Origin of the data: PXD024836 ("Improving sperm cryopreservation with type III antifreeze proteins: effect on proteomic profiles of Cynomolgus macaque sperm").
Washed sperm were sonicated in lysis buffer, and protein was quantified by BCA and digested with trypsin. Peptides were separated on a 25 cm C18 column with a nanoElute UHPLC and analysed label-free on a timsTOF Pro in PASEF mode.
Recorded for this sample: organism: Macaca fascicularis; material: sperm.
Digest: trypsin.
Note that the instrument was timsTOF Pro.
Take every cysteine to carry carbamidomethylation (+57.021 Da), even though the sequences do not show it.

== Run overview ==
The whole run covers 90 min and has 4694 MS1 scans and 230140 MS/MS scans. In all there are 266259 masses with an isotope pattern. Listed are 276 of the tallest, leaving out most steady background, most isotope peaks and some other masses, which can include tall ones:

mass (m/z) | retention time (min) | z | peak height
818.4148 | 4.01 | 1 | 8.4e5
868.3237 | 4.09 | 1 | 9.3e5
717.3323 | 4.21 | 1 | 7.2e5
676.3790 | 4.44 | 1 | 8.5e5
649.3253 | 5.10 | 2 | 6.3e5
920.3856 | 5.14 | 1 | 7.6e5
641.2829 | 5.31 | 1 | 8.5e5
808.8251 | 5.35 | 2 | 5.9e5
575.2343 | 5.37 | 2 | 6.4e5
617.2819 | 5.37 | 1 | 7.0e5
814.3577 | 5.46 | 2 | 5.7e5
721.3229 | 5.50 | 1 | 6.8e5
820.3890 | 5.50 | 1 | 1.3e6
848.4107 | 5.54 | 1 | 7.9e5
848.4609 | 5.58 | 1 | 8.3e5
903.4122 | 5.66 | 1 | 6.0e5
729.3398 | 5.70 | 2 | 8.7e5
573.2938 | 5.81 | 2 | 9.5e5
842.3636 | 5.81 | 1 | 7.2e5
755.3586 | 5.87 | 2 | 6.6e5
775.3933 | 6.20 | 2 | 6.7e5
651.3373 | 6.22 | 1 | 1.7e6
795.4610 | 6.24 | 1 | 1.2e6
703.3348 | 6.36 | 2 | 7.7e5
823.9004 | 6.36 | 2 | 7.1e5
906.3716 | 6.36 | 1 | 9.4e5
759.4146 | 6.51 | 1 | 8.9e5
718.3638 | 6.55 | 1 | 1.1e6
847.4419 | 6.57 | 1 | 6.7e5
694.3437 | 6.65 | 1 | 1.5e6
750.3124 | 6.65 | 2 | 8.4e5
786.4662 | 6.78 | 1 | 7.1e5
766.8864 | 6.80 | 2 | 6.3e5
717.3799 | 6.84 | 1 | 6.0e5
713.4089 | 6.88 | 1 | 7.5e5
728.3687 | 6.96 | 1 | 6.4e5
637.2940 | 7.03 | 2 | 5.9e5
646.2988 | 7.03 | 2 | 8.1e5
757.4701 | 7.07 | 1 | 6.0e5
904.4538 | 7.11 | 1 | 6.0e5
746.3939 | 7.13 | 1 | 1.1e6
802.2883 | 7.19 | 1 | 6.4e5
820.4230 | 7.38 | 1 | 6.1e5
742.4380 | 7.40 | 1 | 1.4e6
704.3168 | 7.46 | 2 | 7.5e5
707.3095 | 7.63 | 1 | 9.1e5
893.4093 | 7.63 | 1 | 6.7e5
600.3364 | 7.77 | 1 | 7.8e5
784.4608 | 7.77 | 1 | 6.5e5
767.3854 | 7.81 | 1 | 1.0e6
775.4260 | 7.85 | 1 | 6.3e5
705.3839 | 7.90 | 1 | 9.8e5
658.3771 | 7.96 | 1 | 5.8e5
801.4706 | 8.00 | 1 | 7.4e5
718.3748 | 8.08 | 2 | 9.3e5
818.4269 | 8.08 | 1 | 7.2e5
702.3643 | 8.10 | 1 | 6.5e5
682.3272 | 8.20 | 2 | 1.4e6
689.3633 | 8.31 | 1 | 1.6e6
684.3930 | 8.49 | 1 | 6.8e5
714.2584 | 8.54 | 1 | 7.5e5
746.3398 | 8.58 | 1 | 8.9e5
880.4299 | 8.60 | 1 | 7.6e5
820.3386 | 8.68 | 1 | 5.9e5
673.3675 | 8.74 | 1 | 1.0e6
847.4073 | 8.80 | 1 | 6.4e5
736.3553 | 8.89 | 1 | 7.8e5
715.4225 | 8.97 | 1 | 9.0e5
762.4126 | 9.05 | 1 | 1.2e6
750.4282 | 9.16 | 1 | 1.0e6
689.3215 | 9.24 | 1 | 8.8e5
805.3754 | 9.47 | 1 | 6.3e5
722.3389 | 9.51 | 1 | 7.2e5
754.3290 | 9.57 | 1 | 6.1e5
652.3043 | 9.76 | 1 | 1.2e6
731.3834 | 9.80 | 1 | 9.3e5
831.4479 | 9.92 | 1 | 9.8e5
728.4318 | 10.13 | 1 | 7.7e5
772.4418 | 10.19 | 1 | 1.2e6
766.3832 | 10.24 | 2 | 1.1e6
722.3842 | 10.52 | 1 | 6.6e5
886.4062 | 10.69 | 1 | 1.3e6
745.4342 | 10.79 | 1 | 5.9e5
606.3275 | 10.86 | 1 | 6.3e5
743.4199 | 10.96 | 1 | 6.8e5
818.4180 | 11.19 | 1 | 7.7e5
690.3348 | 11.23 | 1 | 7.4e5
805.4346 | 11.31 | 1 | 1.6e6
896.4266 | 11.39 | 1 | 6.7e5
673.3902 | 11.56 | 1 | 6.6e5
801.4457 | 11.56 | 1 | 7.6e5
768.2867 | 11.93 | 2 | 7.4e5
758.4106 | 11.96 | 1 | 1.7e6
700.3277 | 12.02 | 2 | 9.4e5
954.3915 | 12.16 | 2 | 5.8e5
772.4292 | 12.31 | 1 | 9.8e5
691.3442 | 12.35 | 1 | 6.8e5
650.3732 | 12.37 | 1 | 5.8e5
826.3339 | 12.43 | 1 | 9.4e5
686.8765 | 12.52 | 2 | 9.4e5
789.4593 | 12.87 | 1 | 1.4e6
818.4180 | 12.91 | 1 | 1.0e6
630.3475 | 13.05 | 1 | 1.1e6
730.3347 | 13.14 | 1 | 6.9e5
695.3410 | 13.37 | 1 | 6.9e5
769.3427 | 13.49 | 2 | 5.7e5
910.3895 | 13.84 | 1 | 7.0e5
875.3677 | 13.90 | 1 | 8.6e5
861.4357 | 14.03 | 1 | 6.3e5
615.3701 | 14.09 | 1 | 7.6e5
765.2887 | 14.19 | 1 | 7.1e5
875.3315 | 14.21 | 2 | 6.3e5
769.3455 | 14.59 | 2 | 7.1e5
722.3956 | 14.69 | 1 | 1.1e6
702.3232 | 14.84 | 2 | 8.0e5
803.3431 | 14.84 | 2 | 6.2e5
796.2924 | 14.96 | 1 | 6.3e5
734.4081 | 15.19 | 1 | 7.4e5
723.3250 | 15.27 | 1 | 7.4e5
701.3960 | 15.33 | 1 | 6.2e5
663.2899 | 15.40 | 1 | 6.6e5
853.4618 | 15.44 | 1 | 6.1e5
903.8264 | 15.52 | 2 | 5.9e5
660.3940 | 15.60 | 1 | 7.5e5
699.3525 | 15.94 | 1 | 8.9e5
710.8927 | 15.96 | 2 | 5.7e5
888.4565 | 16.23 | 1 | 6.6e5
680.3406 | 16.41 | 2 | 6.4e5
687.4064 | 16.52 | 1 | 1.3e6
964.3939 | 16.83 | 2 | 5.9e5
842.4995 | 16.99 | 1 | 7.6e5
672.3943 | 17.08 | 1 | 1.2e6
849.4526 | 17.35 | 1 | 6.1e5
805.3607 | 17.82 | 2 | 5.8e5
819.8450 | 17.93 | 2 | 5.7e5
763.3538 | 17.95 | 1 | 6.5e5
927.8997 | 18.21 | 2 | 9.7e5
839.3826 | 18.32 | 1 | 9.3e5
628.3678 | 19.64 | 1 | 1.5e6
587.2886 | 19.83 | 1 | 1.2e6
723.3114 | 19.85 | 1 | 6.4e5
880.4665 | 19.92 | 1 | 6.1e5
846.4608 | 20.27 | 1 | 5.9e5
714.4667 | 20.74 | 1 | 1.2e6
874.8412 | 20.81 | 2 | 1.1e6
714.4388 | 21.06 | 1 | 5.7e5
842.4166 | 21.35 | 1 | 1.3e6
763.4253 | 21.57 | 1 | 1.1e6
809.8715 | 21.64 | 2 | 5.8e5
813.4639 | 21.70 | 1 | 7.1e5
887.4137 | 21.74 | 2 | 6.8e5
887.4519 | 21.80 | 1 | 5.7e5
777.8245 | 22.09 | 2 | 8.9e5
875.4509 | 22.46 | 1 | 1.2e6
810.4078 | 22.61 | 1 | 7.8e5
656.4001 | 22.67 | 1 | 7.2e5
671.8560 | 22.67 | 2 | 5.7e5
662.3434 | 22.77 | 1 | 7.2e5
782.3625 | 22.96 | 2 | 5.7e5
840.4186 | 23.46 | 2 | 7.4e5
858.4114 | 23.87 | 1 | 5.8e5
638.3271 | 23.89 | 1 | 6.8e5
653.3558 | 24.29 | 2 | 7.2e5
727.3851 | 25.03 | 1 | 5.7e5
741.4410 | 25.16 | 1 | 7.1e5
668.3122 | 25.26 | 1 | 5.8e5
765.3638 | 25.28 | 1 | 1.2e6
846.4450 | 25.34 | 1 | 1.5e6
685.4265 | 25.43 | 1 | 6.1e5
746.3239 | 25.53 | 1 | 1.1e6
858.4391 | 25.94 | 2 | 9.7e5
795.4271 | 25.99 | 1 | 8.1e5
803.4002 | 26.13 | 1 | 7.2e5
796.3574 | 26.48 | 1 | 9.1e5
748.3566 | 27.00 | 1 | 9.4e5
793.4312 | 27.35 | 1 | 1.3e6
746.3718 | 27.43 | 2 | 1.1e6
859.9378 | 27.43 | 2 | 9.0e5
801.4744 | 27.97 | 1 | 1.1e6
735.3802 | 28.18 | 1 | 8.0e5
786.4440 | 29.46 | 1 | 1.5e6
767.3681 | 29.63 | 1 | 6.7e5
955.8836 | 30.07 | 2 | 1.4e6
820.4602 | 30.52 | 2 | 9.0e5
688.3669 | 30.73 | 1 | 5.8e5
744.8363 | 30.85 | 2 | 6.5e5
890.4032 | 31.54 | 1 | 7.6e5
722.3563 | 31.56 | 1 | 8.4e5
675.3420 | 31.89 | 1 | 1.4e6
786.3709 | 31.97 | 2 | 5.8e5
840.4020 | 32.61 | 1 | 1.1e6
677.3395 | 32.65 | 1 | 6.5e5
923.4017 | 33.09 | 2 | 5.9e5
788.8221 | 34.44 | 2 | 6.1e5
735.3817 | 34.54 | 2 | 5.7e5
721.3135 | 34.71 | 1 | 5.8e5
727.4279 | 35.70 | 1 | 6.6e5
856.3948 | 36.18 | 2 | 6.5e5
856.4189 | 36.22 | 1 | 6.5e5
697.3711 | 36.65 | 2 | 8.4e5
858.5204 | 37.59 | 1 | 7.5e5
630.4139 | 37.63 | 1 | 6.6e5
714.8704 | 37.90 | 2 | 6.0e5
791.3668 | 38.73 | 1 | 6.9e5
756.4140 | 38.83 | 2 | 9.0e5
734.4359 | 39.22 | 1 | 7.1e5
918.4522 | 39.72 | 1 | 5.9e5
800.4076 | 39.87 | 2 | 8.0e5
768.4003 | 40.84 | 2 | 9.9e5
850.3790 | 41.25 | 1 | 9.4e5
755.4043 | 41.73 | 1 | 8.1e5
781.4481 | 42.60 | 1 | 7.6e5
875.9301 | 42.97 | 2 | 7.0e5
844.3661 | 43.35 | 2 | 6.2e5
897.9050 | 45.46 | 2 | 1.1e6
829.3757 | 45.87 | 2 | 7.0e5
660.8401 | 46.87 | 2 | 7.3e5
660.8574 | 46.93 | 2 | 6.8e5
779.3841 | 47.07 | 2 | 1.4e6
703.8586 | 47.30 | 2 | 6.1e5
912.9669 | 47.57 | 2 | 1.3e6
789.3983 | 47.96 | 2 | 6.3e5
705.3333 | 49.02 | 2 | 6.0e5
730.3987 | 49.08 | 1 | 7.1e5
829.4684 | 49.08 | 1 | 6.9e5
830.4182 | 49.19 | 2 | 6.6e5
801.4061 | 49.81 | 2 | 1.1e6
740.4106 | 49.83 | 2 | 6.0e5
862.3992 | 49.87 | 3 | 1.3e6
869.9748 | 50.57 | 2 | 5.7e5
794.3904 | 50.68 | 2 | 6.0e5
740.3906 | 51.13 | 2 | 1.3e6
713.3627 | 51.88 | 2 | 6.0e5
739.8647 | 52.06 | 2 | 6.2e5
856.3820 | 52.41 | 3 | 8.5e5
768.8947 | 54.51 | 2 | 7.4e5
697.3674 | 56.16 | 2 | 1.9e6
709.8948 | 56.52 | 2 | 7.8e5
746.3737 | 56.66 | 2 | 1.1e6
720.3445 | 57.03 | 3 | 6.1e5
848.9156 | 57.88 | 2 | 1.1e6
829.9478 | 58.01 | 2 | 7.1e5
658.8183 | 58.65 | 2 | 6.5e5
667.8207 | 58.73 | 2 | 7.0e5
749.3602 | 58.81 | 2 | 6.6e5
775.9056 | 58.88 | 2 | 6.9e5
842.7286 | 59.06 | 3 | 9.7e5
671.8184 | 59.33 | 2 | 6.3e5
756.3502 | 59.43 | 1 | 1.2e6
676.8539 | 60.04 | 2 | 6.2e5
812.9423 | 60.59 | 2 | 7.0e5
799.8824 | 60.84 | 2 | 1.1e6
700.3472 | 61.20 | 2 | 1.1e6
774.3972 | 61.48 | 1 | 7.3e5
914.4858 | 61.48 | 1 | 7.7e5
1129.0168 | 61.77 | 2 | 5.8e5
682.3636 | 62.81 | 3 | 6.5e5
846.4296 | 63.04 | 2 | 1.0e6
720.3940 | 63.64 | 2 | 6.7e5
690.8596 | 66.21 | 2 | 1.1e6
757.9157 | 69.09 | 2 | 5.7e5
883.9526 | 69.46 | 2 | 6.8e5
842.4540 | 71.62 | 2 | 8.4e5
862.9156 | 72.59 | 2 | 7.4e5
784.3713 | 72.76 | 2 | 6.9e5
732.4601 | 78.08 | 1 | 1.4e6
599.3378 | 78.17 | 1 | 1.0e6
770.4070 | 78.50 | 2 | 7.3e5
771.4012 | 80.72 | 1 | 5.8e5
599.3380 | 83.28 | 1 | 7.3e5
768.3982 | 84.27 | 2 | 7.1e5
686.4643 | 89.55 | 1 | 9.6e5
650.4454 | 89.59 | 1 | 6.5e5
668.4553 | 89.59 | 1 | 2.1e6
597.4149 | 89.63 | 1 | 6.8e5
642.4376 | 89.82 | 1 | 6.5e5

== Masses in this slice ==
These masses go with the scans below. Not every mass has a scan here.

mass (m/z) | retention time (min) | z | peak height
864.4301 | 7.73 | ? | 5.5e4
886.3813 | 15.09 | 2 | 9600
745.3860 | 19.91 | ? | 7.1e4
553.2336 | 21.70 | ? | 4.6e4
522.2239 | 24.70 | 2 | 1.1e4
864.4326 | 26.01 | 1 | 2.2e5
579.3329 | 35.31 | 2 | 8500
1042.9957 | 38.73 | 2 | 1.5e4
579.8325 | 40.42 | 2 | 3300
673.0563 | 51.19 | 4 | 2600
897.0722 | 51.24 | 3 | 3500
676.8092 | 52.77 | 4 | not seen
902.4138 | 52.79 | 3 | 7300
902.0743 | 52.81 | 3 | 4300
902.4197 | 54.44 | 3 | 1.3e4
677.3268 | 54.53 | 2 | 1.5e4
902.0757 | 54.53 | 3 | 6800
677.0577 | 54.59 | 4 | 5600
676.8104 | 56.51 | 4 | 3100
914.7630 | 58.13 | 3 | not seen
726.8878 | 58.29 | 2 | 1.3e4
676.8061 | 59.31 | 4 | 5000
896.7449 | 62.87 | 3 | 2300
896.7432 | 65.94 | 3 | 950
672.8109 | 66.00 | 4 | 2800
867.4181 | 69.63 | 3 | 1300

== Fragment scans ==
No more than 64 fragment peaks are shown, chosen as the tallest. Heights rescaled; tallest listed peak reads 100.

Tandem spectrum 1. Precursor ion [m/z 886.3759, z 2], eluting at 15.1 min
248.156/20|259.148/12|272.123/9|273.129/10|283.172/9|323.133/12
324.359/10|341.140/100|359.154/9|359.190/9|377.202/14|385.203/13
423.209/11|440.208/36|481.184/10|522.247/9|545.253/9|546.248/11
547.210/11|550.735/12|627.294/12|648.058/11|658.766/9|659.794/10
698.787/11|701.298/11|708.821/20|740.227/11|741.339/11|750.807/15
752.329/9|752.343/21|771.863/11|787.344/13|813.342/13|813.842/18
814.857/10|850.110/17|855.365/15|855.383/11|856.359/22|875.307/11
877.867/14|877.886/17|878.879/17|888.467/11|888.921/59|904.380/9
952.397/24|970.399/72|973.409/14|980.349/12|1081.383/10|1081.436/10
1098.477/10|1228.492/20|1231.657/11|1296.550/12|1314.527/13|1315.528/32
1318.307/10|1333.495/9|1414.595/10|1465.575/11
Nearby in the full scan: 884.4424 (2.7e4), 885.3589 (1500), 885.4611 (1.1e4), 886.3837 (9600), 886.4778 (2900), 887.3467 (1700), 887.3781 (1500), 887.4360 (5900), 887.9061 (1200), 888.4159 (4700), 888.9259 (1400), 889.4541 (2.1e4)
Fragment matches: none made
Rank 1: no reliable match

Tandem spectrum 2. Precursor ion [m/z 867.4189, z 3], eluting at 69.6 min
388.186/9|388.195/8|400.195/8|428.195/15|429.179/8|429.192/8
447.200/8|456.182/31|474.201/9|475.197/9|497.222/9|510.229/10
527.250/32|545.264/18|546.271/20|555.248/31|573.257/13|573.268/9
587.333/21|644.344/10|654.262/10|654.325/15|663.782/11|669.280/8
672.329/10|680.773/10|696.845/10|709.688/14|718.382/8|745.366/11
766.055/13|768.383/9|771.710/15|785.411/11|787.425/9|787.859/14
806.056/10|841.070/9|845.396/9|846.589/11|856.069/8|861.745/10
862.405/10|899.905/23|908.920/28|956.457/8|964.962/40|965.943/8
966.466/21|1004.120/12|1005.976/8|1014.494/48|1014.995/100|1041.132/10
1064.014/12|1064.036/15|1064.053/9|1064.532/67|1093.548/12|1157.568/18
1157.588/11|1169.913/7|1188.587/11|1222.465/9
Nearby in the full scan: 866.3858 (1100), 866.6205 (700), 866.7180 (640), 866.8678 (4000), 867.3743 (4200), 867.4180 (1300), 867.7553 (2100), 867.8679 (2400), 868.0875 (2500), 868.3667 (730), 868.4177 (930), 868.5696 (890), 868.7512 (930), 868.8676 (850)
Fragment matches:
m/z 587.333: y5+
m/z 718.382: y6+ +M
m/z 964.962: y16++
m/z 1014.494: y17++ +V
m/z 1064.036: y18++ +V
m/z 474.201: b4+
m/z 573.268: b5+ +V
m/z 672.329: b6+ +V
m/z 785.411: b7+ +L
m/z 899.905: y15-NH3++
m/z 956.457: y16-NH3++
m/z 1005.976: y17-NH3++
m/z 456.182: b4-H2O+
m/z 555.248: b5-H2O+
m/z 654.325: b6-H2O+
m/z 545.264: a5+
m/z 861.745: precursor-NH3+++
m/z 1014.995: y17++ isotope
Rank 1: EGTWVVLQNCHLATSWMPTLEK 90%

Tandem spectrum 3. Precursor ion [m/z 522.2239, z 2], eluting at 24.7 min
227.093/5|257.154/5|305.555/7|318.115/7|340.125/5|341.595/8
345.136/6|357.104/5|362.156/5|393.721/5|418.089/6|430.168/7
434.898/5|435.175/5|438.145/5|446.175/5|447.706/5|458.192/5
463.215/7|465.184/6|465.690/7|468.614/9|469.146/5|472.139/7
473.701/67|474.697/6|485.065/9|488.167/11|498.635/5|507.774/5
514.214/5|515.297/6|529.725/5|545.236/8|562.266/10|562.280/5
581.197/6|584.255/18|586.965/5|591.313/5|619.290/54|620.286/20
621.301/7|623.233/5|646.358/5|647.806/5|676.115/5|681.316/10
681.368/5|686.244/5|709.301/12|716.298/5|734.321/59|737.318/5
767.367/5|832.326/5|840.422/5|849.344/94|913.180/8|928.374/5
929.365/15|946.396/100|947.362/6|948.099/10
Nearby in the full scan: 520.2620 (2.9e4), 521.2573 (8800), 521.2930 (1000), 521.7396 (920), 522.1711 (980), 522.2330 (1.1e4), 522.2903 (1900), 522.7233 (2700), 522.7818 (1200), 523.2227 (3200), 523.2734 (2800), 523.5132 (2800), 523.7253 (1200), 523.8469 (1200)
Fragment matches:
m/z 562.280: y4+
m/z 619.290: y5+ +G
m/z 734.321: y6+ +D
m/z 849.344: y7+ +D
m/z 946.396: y8+ +P
m/z 473.701: y8++
m/z 709.301: b7+
m/z 318.115: y2-NH3+
m/z 545.236: y4-NH3+
m/z 716.298: y6-H2O+
m/z 832.326: y7-NH3+
m/z 928.374: y8-H2O+
m/z 929.365: y8-NH3+
m/z 465.184: y8-NH3++
m/z 681.316: a7+
m/z 465.690: y8-NH3++ isotope
Rank 1: PPDDGNLCR 99%

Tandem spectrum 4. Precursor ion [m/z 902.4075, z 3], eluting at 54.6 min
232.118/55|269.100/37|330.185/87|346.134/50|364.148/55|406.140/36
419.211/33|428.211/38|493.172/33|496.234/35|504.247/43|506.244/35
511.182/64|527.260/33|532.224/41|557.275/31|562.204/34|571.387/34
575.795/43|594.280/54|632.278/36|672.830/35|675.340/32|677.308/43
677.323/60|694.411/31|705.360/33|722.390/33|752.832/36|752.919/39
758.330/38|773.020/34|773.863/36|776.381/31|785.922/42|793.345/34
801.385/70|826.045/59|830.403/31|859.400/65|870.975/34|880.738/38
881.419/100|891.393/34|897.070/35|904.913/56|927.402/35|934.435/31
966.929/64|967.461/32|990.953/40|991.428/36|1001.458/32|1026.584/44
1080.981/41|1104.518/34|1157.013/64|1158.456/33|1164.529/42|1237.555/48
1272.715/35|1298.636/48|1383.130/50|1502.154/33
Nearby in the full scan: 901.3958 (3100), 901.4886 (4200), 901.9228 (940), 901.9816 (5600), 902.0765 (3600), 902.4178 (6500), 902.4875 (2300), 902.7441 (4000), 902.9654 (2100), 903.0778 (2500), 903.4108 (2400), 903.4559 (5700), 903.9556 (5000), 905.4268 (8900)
Fragment matches:
m/z 1104.518: y9+
m/z 966.929: y17++
m/z 1080.981: y19++ +ID
m/z 330.185: b3+ +MVV
m/z 830.403: b8+
m/z 967.461: b9+ +H
m/z 990.953: b18++
m/z 527.260: b5-H2O+
m/z 677.308: b13-H2O++
Rank 1: MVVSQIDGHMSGQ(+0.98)MVEHLM(+15.99)NSVMK 35% / MVVSQIDGHMSGQ(+0.98)MVEHLMNSVM(+15.99)K 25% / anything else 40%
These differ only in where the modification sits.

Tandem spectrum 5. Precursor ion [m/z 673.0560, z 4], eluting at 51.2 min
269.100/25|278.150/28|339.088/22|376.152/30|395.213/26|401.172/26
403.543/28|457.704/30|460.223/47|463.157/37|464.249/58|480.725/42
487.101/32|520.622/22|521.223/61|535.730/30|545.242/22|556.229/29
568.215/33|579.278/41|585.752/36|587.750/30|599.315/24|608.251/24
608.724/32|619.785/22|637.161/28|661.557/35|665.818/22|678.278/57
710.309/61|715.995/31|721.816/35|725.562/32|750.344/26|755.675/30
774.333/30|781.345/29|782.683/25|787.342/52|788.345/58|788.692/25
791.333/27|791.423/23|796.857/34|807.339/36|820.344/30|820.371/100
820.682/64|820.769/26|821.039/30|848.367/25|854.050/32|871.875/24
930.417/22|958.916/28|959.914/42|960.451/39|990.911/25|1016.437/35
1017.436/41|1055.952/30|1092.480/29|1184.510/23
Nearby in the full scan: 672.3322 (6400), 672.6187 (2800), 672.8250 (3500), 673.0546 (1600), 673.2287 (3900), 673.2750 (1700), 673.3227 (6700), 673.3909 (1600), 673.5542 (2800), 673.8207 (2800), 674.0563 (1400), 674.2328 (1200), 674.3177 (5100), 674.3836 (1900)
Fragment matches:
m/z 278.150: y2+ +MK
m/z 464.249: y4+ +SV
m/z 579.278: y5+ +N(+0.98)
m/z 710.309: y6+ +M
m/z 960.451: y8+ +HL
m/z 480.725: y8++
m/z 545.242: y9++ +E
m/z 930.417: y16++
m/z 958.916: y17++ +G
m/z 1016.437: y18++ +D
m/z 787.342: y21+++ +SQI
m/z 820.371: y22+++ +V
m/z 1055.952: b19++
m/z 848.367: b23+++
Rank 1: MVVSQIDGHMSGQMVEHLMN(+0.98)SVMK 90%

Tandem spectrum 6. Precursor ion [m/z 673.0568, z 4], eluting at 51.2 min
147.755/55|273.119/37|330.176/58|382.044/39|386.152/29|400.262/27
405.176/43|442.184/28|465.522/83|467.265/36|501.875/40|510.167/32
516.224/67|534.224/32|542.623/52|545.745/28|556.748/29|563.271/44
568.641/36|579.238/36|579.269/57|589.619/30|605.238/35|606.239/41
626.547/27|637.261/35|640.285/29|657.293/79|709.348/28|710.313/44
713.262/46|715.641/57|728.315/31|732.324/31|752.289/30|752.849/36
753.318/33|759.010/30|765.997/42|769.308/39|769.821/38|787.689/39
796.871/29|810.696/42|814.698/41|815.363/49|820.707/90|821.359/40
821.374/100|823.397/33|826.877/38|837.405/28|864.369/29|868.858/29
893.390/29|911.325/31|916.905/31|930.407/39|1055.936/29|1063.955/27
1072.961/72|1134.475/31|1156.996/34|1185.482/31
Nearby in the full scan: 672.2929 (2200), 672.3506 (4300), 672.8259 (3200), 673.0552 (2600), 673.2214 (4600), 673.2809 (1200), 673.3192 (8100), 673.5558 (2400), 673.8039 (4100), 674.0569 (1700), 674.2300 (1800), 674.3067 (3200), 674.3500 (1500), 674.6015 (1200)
Fragment matches:
m/z 579.269: y5+
m/z 710.313: y6+ +M
m/z 823.397: y7+ +L
m/z 752.849: y13++
m/z 930.407: y16++ +HMS
m/z 1156.996: b21++
Rank 1: MVVSQIDGHMSGQMVEHLMN(+0.98)SVMK 40% / anything else 60%

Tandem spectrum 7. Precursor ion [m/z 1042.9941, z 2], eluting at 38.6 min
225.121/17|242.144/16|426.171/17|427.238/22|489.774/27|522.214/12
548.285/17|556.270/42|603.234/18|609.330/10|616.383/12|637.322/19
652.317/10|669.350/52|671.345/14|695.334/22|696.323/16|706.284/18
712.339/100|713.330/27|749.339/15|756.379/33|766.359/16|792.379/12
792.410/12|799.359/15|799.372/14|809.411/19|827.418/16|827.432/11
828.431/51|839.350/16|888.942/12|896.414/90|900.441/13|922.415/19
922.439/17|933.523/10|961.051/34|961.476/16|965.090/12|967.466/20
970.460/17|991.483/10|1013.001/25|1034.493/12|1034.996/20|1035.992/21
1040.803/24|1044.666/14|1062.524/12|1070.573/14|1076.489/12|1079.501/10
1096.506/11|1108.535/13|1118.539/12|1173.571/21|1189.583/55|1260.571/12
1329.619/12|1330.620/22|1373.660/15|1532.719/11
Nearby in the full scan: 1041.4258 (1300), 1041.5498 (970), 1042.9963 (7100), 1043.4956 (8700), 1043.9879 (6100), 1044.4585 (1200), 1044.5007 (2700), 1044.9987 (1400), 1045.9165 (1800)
Fragment matches:
m/z 712.339: y7+
m/z 799.372: y8+ +S
m/z 896.414: y9+ +P
m/z 967.466: y10+ +A
m/z 1329.619: y13+ +AYQ
m/z 922.439: y18++
m/z 427.238: b4+
m/z 556.270: b5+ +E
m/z 669.350: b6+ +L
m/z 756.379: b7+ +S
m/z 827.432: b8+ +A
m/z 1118.539: b10+ +YQ
m/z 1189.583: b11+ +A
m/z 1373.660: b13+ +PS
m/z 225.121: b2-NH3+
m/z 809.411: b8-H2O+
m/z 1034.493: precursor-NH3++
m/z 1034.996: precursor-NH3++ isotope
Rank 1: IQGQELSAYQAPSPPAHSGF 99%

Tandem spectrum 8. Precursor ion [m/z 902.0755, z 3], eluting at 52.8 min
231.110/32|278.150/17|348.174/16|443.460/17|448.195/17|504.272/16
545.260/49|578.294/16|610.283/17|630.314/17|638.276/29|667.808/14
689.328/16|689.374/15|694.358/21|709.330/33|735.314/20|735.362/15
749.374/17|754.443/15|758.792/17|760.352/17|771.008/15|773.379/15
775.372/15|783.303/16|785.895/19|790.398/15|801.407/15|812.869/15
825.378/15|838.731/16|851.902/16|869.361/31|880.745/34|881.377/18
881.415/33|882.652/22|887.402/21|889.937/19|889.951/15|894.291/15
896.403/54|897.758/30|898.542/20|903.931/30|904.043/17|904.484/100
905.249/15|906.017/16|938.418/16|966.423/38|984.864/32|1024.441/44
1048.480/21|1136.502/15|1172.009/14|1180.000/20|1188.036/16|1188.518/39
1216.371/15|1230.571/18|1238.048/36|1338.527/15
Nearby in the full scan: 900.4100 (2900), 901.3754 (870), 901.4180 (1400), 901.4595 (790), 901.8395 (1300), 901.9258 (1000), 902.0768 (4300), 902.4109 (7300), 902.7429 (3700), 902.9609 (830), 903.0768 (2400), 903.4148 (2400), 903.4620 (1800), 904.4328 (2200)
Relative to scan 5, the neutral mass is about 15.01 Da heavier. Recurring here: scan 5's y2+. Moved by the same mass, divided by the ion's charge: scan 5's y17++ to 966.423, y22+++ to 825.378.
Fragment matches:
m/z 278.150: y2+ +MK
m/z 578.294: y5+ +NSV
m/z 709.330: y6+ +M
m/z 667.808: y11++
m/z 760.352: y13++ +GQ
m/z 966.423: y17++
m/z 1188.036: y21++
m/z 825.378: y22+++ +V
m/z 231.110: b2+ +MV
m/z 545.260: b5+ +VSQ
m/z 773.379: b7+ +ID
m/z 880.745: precursor-CH4SO+++
m/z 896.403: precursor-NH3+++
Rank 1: MVVSQIDGHMSGQM(+15.99)VEHLMNSVMK 80% / anything else 20%

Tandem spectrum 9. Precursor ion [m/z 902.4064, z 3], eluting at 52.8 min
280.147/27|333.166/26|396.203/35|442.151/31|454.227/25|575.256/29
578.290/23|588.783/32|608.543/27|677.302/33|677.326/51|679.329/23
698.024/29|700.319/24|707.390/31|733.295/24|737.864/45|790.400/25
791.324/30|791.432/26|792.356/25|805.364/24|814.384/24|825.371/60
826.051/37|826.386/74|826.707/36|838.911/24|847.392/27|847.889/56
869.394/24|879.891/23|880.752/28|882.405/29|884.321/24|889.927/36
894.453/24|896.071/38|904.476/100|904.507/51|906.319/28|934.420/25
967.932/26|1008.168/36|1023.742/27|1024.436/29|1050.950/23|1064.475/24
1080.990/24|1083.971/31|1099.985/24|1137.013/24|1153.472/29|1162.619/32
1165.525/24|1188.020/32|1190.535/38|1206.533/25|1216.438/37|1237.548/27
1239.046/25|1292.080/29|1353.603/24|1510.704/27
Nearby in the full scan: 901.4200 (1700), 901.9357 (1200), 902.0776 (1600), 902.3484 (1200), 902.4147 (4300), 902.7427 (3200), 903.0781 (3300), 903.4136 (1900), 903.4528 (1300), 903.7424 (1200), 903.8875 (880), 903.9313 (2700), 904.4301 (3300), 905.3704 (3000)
Fragment matches:
m/z 578.290: y5+
m/z 869.394: y15++
m/z 1188.020: y21++
m/z 792.356: y21+++
m/z 1237.548: y22++ +V
m/z 1353.603: b13-NH3+
m/z 677.302: b13-NH3++
m/z 880.752: precursor-CH4SO+++
m/z 896.071: precursor-H2O+++
Rank 1: MVVSQIDGHMSGQM(+15.99)VEHLMNSVMK as its M+1 isotope 25% / MVVSQIDGHMSGQMVEHLM(+15.99)NSVMK as its M+1 isotope 10% / MVVSQIDGHM(+15.99)SGQMVEHLMNSVMK as its M+1 isotope 10% / MVVSQIDGHM(+15.99)SGQ(+0.98)MVEHLMNSVMK 5% / anything else 50%

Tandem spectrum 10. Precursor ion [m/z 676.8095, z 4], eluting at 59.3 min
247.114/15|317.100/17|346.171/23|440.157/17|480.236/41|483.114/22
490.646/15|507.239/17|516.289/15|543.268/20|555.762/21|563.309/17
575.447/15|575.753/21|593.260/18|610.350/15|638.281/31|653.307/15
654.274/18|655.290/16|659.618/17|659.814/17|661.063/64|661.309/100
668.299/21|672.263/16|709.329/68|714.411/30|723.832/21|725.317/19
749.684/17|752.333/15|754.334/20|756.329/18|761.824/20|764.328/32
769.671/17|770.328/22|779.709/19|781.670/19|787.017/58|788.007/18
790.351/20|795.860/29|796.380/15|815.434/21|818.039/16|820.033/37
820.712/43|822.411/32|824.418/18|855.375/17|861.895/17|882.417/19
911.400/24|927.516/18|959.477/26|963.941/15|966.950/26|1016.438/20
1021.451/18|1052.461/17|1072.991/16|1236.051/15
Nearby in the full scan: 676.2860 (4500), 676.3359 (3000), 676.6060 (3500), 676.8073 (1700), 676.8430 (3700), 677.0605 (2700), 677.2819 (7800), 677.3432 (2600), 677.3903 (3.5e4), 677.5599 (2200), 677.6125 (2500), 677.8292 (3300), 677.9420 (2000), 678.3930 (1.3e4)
Fragment matches:
m/z 709.329: y6+
m/z 822.411: y7+ +L
m/z 959.477: y8+ +H
m/z 480.236: y8++
m/z 659.814: y11++ +MVE
m/z 723.832: y12++ +Q
m/z 795.860: y14++ +SG
m/z 787.017: y21+++
m/z 820.033: y22+++ +V
m/z 247.114: b2+ +M(+15.99)V
m/z 346.171: y6-H2O++
m/z 543.268: b5-H2O+
m/z 610.350: b6-CH4SO+
Rank 1: M(+15.99)VVSQIDGHMSGQMVEHLMNSVMK 70% / MVVSQIDGHM(+15.99)SGQMVEHLMNSVMK 15% / anything else 15%
These differ only in where the modification sits.

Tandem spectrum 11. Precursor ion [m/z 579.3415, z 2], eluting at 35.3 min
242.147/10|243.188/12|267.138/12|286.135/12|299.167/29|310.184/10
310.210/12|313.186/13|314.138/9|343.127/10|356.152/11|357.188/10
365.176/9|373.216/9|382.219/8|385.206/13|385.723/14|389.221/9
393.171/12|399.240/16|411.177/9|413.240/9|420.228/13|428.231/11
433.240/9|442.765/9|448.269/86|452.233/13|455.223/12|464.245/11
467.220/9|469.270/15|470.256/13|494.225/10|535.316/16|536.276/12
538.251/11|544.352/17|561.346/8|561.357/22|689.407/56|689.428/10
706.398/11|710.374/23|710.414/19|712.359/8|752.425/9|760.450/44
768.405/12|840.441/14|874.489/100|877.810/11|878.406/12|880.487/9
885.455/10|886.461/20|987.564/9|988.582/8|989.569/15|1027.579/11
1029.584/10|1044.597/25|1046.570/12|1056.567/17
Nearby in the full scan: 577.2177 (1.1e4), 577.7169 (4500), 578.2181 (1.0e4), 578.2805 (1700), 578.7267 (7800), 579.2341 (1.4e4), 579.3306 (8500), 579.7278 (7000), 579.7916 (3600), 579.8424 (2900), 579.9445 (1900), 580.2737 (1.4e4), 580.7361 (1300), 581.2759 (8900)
Fragment matches:
m/z 448.269: y4+
m/z 561.357: y5+ +I
m/z 689.428: y6+ +Q
m/z 760.450: y7+ +A
m/z 874.489: y8+ +N
m/z 987.564: y9+ +L
m/z 1044.597: y10+ +G
m/z 469.270: b5+
m/z 710.414: b7+ +QI
m/z 1027.579: y10-NH3+
m/z 880.487: b9-H2O+
m/z 299.167: internal LNA
m/z 313.186: internal AQI
Rank 1: LGLNAQITSIK 99%

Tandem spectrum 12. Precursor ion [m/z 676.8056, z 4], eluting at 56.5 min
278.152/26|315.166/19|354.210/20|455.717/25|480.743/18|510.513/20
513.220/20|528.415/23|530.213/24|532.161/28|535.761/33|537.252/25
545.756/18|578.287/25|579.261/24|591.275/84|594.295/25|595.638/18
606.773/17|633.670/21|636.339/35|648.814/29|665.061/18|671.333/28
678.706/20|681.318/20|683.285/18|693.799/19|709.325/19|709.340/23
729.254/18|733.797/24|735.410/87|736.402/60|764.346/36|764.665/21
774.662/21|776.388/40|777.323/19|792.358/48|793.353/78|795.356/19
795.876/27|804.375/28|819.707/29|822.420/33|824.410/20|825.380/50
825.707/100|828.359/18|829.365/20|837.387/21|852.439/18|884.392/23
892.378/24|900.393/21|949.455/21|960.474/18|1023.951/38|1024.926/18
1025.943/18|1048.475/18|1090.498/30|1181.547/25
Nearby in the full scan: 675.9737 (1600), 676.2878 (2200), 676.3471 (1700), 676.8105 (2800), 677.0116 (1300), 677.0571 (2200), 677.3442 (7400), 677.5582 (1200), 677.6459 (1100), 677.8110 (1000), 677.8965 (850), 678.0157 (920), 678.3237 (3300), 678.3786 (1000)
Against scan 5, this peptide measures about 15.00 Da heavier. The peaks in common include scan 5's y2+. Shifted by that mass, divided by the ion's charge: scan 5's y18++ to 1023.951, y21+++ to 792.358, y22+++ to 825.380.
Fragment matches:
m/z 278.152: y2+ +MK
m/z 578.287: y5+ +NSV
m/z 709.340: y6+ +M
m/z 822.420: y7+ +L
m/z 594.295: y10++ +VEH
m/z 795.876: y14++
m/z 1023.951: y18++
m/z 792.358: y21+++ +SQI
m/z 825.380: y22+++ +V
m/z 693.799: b13++
m/z 535.761: y9-H2O++
m/z 949.455: b9-H2O+
m/z 315.166: internal VSQ
m/z 825.707: y22+++ isotope
Rank 1: MVVSQIDGHM(+15.99)SGQMVEHLMNSVMK 75% / MVVSQIDGHMSGQM(+15.99)VEHLMNSVMK 10%
These differ only in where the modification sits.

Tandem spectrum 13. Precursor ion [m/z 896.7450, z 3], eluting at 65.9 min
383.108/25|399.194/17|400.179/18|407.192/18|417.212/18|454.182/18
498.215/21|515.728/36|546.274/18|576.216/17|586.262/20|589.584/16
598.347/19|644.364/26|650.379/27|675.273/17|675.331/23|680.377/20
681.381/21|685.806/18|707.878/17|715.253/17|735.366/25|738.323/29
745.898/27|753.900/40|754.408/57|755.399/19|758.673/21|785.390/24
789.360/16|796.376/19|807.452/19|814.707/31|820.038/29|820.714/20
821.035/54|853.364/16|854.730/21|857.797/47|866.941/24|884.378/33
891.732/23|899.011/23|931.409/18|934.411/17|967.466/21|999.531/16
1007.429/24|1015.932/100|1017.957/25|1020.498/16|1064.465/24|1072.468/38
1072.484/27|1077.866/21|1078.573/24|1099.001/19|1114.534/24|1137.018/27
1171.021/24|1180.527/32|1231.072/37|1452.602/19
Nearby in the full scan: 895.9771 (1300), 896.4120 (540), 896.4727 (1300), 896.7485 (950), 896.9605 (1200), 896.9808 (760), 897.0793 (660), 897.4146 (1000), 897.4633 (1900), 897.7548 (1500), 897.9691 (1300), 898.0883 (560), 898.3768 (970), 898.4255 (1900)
Fragment matches:
m/z 1015.932: y18++
m/z 1072.484: y19++ +I
m/z 820.038: y22+++ +VSQ
m/z 417.212: b4+
m/z 967.466: b9+
m/z 685.806: b13++
m/z 1007.429: y18-NH3++
m/z 1171.021: y21-H2O++
Rank 1: MVVSQIDGHMSGQMVEHLMNSVMK 60% / anything else 40%

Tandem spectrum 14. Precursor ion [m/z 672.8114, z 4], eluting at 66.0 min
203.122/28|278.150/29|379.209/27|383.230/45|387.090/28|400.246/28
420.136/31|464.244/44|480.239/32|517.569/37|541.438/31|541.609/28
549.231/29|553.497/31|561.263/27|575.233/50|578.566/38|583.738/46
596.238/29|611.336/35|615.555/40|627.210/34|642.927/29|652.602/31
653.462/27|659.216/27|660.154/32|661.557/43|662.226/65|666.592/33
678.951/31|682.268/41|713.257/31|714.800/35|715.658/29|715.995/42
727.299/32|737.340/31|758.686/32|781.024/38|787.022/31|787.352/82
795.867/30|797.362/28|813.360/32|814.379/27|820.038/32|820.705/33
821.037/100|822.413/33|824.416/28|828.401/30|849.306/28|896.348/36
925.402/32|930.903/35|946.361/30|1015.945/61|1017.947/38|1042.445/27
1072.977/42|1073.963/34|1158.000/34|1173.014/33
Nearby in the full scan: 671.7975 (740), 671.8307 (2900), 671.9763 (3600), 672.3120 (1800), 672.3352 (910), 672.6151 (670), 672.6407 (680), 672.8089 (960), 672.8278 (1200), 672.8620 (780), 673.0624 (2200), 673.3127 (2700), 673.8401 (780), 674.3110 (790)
Relative to scan 5, the neutral mass is about 0.98 Da lighter. Shared peaks include that scan's y2+ and y4+. Moved by the same mass, divided by the ion's charge: scan 5's y8++ to 480.239, y18++ to 1015.945, y21+++ to 787.022, y22+++ to 820.038.
Fragment matches:
m/z 278.150: y2+ +MK
m/z 464.244: y4+ +SV
m/z 822.413: y7+ +LMN
m/z 480.239: y8++ +H
m/z 795.867: y14++
m/z 1015.945: y18++
m/z 787.022: y21+++ +SQI
m/z 820.038: y22+++ +V
m/z 561.263: y5-NH3+
m/z 787.352: y14-NH3++
m/z 925.402: b17-NH3++
m/z 203.122: a2+
Rank 1: MVVSQIDGHMSGQMVEHLMNSVMK 90%

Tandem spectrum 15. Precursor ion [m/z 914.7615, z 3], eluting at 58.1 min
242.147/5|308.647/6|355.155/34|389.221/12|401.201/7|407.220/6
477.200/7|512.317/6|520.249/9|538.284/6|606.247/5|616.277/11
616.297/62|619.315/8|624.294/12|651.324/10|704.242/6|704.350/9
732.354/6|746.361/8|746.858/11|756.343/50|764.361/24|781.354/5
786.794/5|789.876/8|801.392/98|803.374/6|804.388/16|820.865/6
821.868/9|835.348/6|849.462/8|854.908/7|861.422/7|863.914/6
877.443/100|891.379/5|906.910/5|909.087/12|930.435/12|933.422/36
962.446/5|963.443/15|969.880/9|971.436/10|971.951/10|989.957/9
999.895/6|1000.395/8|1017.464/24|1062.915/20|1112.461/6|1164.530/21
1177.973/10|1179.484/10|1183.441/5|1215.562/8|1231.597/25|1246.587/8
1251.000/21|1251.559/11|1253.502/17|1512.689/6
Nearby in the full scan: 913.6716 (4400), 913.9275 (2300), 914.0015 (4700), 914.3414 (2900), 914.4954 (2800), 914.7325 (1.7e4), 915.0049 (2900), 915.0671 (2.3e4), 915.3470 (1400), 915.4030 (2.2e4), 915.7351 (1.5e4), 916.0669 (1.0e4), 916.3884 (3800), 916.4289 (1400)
Fragment matches:
m/z 704.350: y6+
m/z 801.392: y7+ +P
m/z 401.201: y7++
m/z 930.435: y8+ +E
m/z 1017.464: y9+ +S
m/z 1164.530: y10+ +F
m/z 1251.559: y11+ +S
m/z 756.343: y13++ +PY
m/z 820.865: y14++ +E
m/z 933.422: y16++ +PQ
m/z 989.957: y17++ +L
m/z 764.361: b7+
m/z 877.443: b8+ +L
m/z 1231.597: b11+ +PQE
m/z 616.297: b11++
m/z 746.361: b13++ +PY
m/z 789.876: b14++ +S
m/z 906.910: b16++ +FS
m/z 971.436: b17++ +E
m/z 616.277: y5-NH3+
m/z 308.647: y5-NH3++
m/z 781.354: b14-NH3++
m/z 854.908: b15-NH3++
m/z 962.446: b17-H2O++
m/z 909.087: precursor-NH3+++
m/z 355.155: internal PQE
m/z 746.858: b13++ isotope
Rank 1: NHN(+0.98)GLLNLPQEPYSFSEPAQQAMR 55% / N(+0.98)HNGLLNLPQEPYSFSEPAQQAMR 20% / NHNGLLN(+0.98)LPQEPYSFSEPAQQAMR 10%
These differ only in where the modification sits.

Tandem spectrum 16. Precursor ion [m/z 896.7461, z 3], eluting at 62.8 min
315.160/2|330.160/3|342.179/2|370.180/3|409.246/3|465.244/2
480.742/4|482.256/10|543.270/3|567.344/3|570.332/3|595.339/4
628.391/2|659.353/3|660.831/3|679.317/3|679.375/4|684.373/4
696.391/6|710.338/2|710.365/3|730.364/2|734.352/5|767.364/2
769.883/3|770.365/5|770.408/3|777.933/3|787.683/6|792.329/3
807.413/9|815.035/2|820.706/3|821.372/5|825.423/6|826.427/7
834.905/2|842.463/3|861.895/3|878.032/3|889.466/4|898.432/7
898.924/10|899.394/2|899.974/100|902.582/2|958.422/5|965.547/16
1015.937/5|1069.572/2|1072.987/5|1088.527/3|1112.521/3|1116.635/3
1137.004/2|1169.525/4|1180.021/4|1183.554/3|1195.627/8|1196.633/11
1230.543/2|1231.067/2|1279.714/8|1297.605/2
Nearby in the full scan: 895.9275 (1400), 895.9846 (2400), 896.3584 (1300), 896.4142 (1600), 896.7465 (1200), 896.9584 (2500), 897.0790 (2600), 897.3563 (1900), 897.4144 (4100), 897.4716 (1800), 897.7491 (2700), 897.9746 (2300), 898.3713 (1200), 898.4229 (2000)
Fragment matches:
m/z 1088.527: y9+
m/z 958.422: y17++
m/z 1015.937: y18++ +D
m/z 1180.021: y21++ +SQI
Rank 1: MVVSQIDGHMSGQMVEHLMNSVMK 60% / anything else 40%

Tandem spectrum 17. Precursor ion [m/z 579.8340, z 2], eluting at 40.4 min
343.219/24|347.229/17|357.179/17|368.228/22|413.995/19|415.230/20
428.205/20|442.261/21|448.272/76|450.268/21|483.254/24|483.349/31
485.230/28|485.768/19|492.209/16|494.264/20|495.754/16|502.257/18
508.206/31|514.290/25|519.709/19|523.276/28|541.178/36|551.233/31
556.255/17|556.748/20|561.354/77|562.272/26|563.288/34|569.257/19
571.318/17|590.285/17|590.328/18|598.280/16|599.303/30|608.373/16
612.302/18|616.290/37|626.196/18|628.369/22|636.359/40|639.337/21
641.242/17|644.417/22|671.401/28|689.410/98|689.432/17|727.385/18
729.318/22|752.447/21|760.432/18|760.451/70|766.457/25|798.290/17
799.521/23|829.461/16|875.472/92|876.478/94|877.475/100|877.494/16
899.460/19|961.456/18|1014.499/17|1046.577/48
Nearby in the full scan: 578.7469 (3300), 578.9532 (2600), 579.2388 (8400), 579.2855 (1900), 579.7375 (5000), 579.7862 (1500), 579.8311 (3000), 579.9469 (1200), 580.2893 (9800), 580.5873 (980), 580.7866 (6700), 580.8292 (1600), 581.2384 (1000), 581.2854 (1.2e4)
Relative to scan 11, this peptide measures about 0.98 Da heavier. The peaks in common include that scan's y4+, y5+ and y7+. Shifted by that mass: that scan's y8+ to 875.472.
Fragment matches:
m/z 347.229: y3+ +SIK
m/z 448.272: y4+ +T
m/z 561.354: y5+ +I
m/z 689.410: y6+ +Q
m/z 760.451: y7+ +A
m/z 875.472: y8+ +N(+0.98)
m/z 671.401: y6-H2O+
m/z 514.290: y10-H2O++
m/z 571.318: precursor-NH3++
m/z 876.478: y8+ isotope
m/z 877.475: y8+ 2nd isotope
Rank 1: LGLN(+0.98)AQITSIK 99%

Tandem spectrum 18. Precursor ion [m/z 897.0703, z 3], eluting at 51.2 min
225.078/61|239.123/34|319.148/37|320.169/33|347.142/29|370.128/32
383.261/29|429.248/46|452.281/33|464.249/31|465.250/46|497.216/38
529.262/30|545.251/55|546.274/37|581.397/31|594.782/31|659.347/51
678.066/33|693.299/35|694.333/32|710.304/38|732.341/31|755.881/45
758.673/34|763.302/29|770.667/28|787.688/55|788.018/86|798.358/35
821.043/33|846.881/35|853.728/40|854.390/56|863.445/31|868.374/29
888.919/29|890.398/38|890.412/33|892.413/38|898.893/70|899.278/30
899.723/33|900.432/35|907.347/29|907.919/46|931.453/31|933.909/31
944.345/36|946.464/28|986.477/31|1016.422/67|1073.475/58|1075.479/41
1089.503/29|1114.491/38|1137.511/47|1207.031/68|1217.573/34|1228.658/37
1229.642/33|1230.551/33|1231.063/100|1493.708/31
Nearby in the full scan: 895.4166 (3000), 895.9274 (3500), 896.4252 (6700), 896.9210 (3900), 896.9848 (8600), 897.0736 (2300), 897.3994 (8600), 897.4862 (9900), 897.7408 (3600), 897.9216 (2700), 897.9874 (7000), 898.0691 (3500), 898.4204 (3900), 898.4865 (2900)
Same neutral mass as scan 5, in a different charge state and at about the same time. The peaks in common include scan 5's y4+, y6+, y9++ and y18++.
Fragment matches:
m/z 464.249: y4+
m/z 710.304: y6+ +MN(+0.98)
m/z 1089.503: y9+ +EHL
m/z 545.251: y9++
m/z 594.782: y10++ +V
m/z 1016.422: y18++
m/z 933.909: b17++
m/z 693.299: y6-NH3+
m/z 347.142: y6-NH3++
Rank 1: MVVSQIDGHMSGQMVEHLMN(+0.98)SVMK 50% / anything else 50%

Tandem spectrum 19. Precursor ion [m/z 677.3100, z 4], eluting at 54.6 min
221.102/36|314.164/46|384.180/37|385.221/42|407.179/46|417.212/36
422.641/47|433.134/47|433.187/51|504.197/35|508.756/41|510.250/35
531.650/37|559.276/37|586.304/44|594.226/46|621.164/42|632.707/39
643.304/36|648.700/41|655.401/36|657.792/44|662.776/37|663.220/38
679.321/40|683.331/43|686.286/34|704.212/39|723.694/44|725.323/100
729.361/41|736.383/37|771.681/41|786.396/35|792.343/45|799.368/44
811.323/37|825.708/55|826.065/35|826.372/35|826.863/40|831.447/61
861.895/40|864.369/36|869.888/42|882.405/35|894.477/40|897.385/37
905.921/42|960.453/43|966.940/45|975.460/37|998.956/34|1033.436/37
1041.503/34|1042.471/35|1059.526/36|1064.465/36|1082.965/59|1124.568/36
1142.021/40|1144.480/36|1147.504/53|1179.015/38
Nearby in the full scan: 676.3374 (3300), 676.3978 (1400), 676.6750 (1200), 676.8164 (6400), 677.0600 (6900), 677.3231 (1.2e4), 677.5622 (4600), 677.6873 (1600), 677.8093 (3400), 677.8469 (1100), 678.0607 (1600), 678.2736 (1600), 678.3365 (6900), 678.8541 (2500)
Fragment matches: none made
Rank 1: unknown

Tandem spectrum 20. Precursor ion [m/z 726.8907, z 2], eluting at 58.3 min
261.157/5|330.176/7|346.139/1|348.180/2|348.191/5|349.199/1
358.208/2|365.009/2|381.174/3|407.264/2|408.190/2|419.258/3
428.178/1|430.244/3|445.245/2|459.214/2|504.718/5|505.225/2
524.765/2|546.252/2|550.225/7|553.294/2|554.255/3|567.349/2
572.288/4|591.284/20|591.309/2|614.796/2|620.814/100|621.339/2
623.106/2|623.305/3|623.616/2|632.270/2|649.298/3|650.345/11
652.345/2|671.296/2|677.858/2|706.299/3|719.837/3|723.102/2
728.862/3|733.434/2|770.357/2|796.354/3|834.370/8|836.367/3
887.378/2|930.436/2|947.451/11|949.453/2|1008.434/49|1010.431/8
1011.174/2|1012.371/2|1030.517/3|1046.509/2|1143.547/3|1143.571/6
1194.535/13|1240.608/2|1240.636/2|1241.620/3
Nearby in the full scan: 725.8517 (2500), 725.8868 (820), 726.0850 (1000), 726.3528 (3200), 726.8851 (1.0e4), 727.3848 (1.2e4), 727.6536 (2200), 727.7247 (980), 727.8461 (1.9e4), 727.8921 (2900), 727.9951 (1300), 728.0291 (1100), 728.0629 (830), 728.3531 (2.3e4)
Fragment matches:
m/z 591.284: y5+
m/z 834.370: y8+ +GAD
m/z 947.451: y9+ +L
m/z 1046.509: y10+ +V
m/z 1143.571: y11+ +P
m/z 572.288: y11++
m/z 1240.636: y12+ +P
m/z 620.814: y12++
m/z 407.264: b4+
m/z 553.294: internal PVLGAD
Rank 1: VIPPVLGADPFGDR 90%
Apparently also in the isolation window: LFSVPDFVGDACK [z=2] - b2+ 261.157, b3+ 348.191, y5+ 550.225, y7+ 796.354, y9+ 1008.434, y11+ 1194.535

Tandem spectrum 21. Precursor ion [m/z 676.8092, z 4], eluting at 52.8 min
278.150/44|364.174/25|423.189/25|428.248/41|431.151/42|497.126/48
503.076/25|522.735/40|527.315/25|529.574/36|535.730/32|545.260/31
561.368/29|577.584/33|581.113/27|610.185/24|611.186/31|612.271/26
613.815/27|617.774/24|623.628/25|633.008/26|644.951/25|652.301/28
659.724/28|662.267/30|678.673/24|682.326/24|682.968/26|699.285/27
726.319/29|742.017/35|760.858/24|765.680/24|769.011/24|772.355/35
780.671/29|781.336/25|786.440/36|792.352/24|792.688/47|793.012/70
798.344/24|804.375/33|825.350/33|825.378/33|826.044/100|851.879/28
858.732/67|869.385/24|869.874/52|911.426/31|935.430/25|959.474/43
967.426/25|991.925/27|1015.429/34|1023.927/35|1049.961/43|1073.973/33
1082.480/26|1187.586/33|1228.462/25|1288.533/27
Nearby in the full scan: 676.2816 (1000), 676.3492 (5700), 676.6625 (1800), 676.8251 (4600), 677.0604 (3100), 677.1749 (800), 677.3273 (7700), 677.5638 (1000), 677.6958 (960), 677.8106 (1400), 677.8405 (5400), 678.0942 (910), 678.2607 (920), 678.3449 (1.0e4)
Compared with scan 14, this peptide measures about 15.99 Da heavier. Recurring here: that scan's y2+. Shifted by that mass, divided by the ion's charge: that scan's y18++ to 1023.927, y21+++ to 792.352, y22+++ to 825.378.
Fragment matches:
m/z 278.150: y2+ +MK
m/z 959.474: y8+
m/z 1187.586: y10+ +VE
m/z 869.385: y15++
m/z 1023.927: y18++ +DGH
m/z 682.968: y18+++
m/z 792.352: y21+++ +SQI
m/z 825.378: y22+++ +V
m/z 1015.429: y18-NH3++
m/z 792.688: y21+++ isotope
Rank 1: MVVSQIDGHMSGQM(+15.99)VEHLMNSVMK 50% / MVVSQIDGHM(+15.99)SGQMVEHLMNSVMK 40%
These differ only in where the modification sits.

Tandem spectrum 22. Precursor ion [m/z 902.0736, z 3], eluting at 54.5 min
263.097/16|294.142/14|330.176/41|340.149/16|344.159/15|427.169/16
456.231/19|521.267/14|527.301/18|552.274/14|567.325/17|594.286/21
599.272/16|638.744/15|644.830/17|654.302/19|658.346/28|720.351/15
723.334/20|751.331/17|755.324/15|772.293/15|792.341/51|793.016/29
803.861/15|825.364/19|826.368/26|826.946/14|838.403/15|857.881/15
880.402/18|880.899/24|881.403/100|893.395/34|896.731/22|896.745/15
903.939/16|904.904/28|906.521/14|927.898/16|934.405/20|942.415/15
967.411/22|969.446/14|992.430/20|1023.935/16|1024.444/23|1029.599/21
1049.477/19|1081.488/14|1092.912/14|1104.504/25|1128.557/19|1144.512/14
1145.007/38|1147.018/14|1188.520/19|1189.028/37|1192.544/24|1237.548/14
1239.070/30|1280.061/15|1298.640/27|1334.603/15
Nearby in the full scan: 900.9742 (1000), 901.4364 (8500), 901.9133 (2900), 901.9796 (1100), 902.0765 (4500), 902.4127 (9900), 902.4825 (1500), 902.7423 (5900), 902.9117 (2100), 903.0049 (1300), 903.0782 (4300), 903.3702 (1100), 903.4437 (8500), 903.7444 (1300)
Relative to scan 14, the neutral mass is about 15.98 Da heavier. Moved by the same mass, divided by the ion's charge: that scan's y7+ to 838.403, y14++ to 803.861, y18++ to 1023.935.
Fragment matches:
m/z 294.142: y2+ +M(+15.99)K
m/z 594.286: y5+ +NSV
m/z 838.403: y7+ +LM
m/z 1104.504: y9+ +EH
m/z 1334.603: y11+ +MV
m/z 803.861: y14++ +SGQ
m/z 1023.935: y18++
m/z 1144.512: y20++ +QI
m/z 1237.548: y22++ +VS
m/z 330.176: b3+ +MVV
m/z 658.346: b6+ +SQI
m/z 751.331: b14++
m/z 723.334: y12-NH3++
m/z 1081.488: b10-NH3+
m/z 792.341: b15-NH3++
m/z 1024.444: y18++ isotope
Rank 1: MVVSQIDGHMSGQMVEHLMNSVM(+15.99)K 80% / MVVSQIDGHMSGQMVEHLM(+15.99)NSVMK 10%
These differ only in where the modification sits.

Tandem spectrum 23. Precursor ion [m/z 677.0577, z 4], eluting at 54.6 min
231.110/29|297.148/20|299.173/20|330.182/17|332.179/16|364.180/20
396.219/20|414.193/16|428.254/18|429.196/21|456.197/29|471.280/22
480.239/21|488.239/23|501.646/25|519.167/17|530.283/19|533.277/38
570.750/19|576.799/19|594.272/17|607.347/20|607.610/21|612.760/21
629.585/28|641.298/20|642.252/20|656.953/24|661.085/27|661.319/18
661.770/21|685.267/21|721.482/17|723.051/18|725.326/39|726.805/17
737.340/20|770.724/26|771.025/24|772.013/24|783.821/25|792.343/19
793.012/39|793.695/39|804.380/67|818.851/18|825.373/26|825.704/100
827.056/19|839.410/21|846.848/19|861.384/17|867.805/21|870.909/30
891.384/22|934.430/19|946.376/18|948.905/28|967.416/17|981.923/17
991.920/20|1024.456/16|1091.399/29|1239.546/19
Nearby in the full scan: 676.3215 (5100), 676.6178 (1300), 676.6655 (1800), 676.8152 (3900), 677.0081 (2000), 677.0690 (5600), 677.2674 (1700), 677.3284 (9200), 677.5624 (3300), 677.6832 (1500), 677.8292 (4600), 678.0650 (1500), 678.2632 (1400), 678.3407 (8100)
Fragment matches:
m/z 480.239: y4+
m/z 725.326: y6+ +MN
m/z 488.239: y8++ +HL
m/z 792.343: y21+++
m/z 825.373: y22+++ +V
m/z 231.110: b2+ +MV
m/z 330.182: b3+ +V
m/z 804.380: b22+++
m/z 981.923: b18-NH3++
m/z 825.704: y22+++ isotope
Rank 1: MVVSQIDGHMSGQMVEHLMNSVM(+15.99)K as its M+1 isotope 30% / anything else 70%

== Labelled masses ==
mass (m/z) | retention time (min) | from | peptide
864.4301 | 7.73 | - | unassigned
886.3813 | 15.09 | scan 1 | unassigned
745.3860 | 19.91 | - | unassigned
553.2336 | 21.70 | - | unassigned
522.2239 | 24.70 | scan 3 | PPDDGNLCR
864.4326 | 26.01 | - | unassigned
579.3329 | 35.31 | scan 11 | LGLNAQITSIK
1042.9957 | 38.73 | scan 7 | IQGQELSAYQAPSPPAHSGF
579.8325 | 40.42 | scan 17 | LGLN(+0.98)AQITSIK
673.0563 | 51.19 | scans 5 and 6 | MVVSQIDGHMSGQMVEHLMN(+0.98)SVMK
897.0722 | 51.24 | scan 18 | MVVSQIDGHMSGQMVEHLMN(+0.98)SVMK (uncertain)
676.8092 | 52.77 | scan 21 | MVVSQIDGHMSGQM(+15.99)VEHLMNSVMK (site uncertain)
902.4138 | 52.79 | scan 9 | MVVSQIDGHMSGQM(+15.99)VEHLMNSVMK as its M+1 isotope (only a guess)
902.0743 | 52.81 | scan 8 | MVVSQIDGHMSGQM(+15.99)VEHLMNSVMK (uncertain)
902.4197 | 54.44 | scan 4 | MVVSQIDGHMSGQ(+0.98)MVEHLM(+15.99)NSVMK (only a guess)
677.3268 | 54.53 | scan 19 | unassigned
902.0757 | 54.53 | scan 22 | MVVSQIDGHMSGQMVEHLMNSVM(+15.99)K (site uncertain)
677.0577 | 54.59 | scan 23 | MVVSQIDGHMSGQMVEHLMNSVM(+15.99)K as its M+1 isotope (only a guess)
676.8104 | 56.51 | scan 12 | MVVSQIDGHM(+15.99)SGQMVEHLMNSVMK (site uncertain)
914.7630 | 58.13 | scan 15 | NHN(+0.98)GLLNLPQEPYSFSEPAQQAMR (site uncertain)
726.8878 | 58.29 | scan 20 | VIPPVLGADPFGDR
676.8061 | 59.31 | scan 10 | M(+15.99)VVSQIDGHMSGQMVEHLMNSVMK (site uncertain)
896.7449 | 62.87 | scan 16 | MVVSQIDGHMSGQMVEHLMNSVMK (uncertain)
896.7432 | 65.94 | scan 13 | MVVSQIDGHMSGQMVEHLMNSVMK (uncertain)
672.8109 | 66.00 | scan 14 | MVVSQIDGHMSGQMVEHLMNSVMK
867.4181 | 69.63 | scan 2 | EGTWVVLQNCHLATSWMPTLEK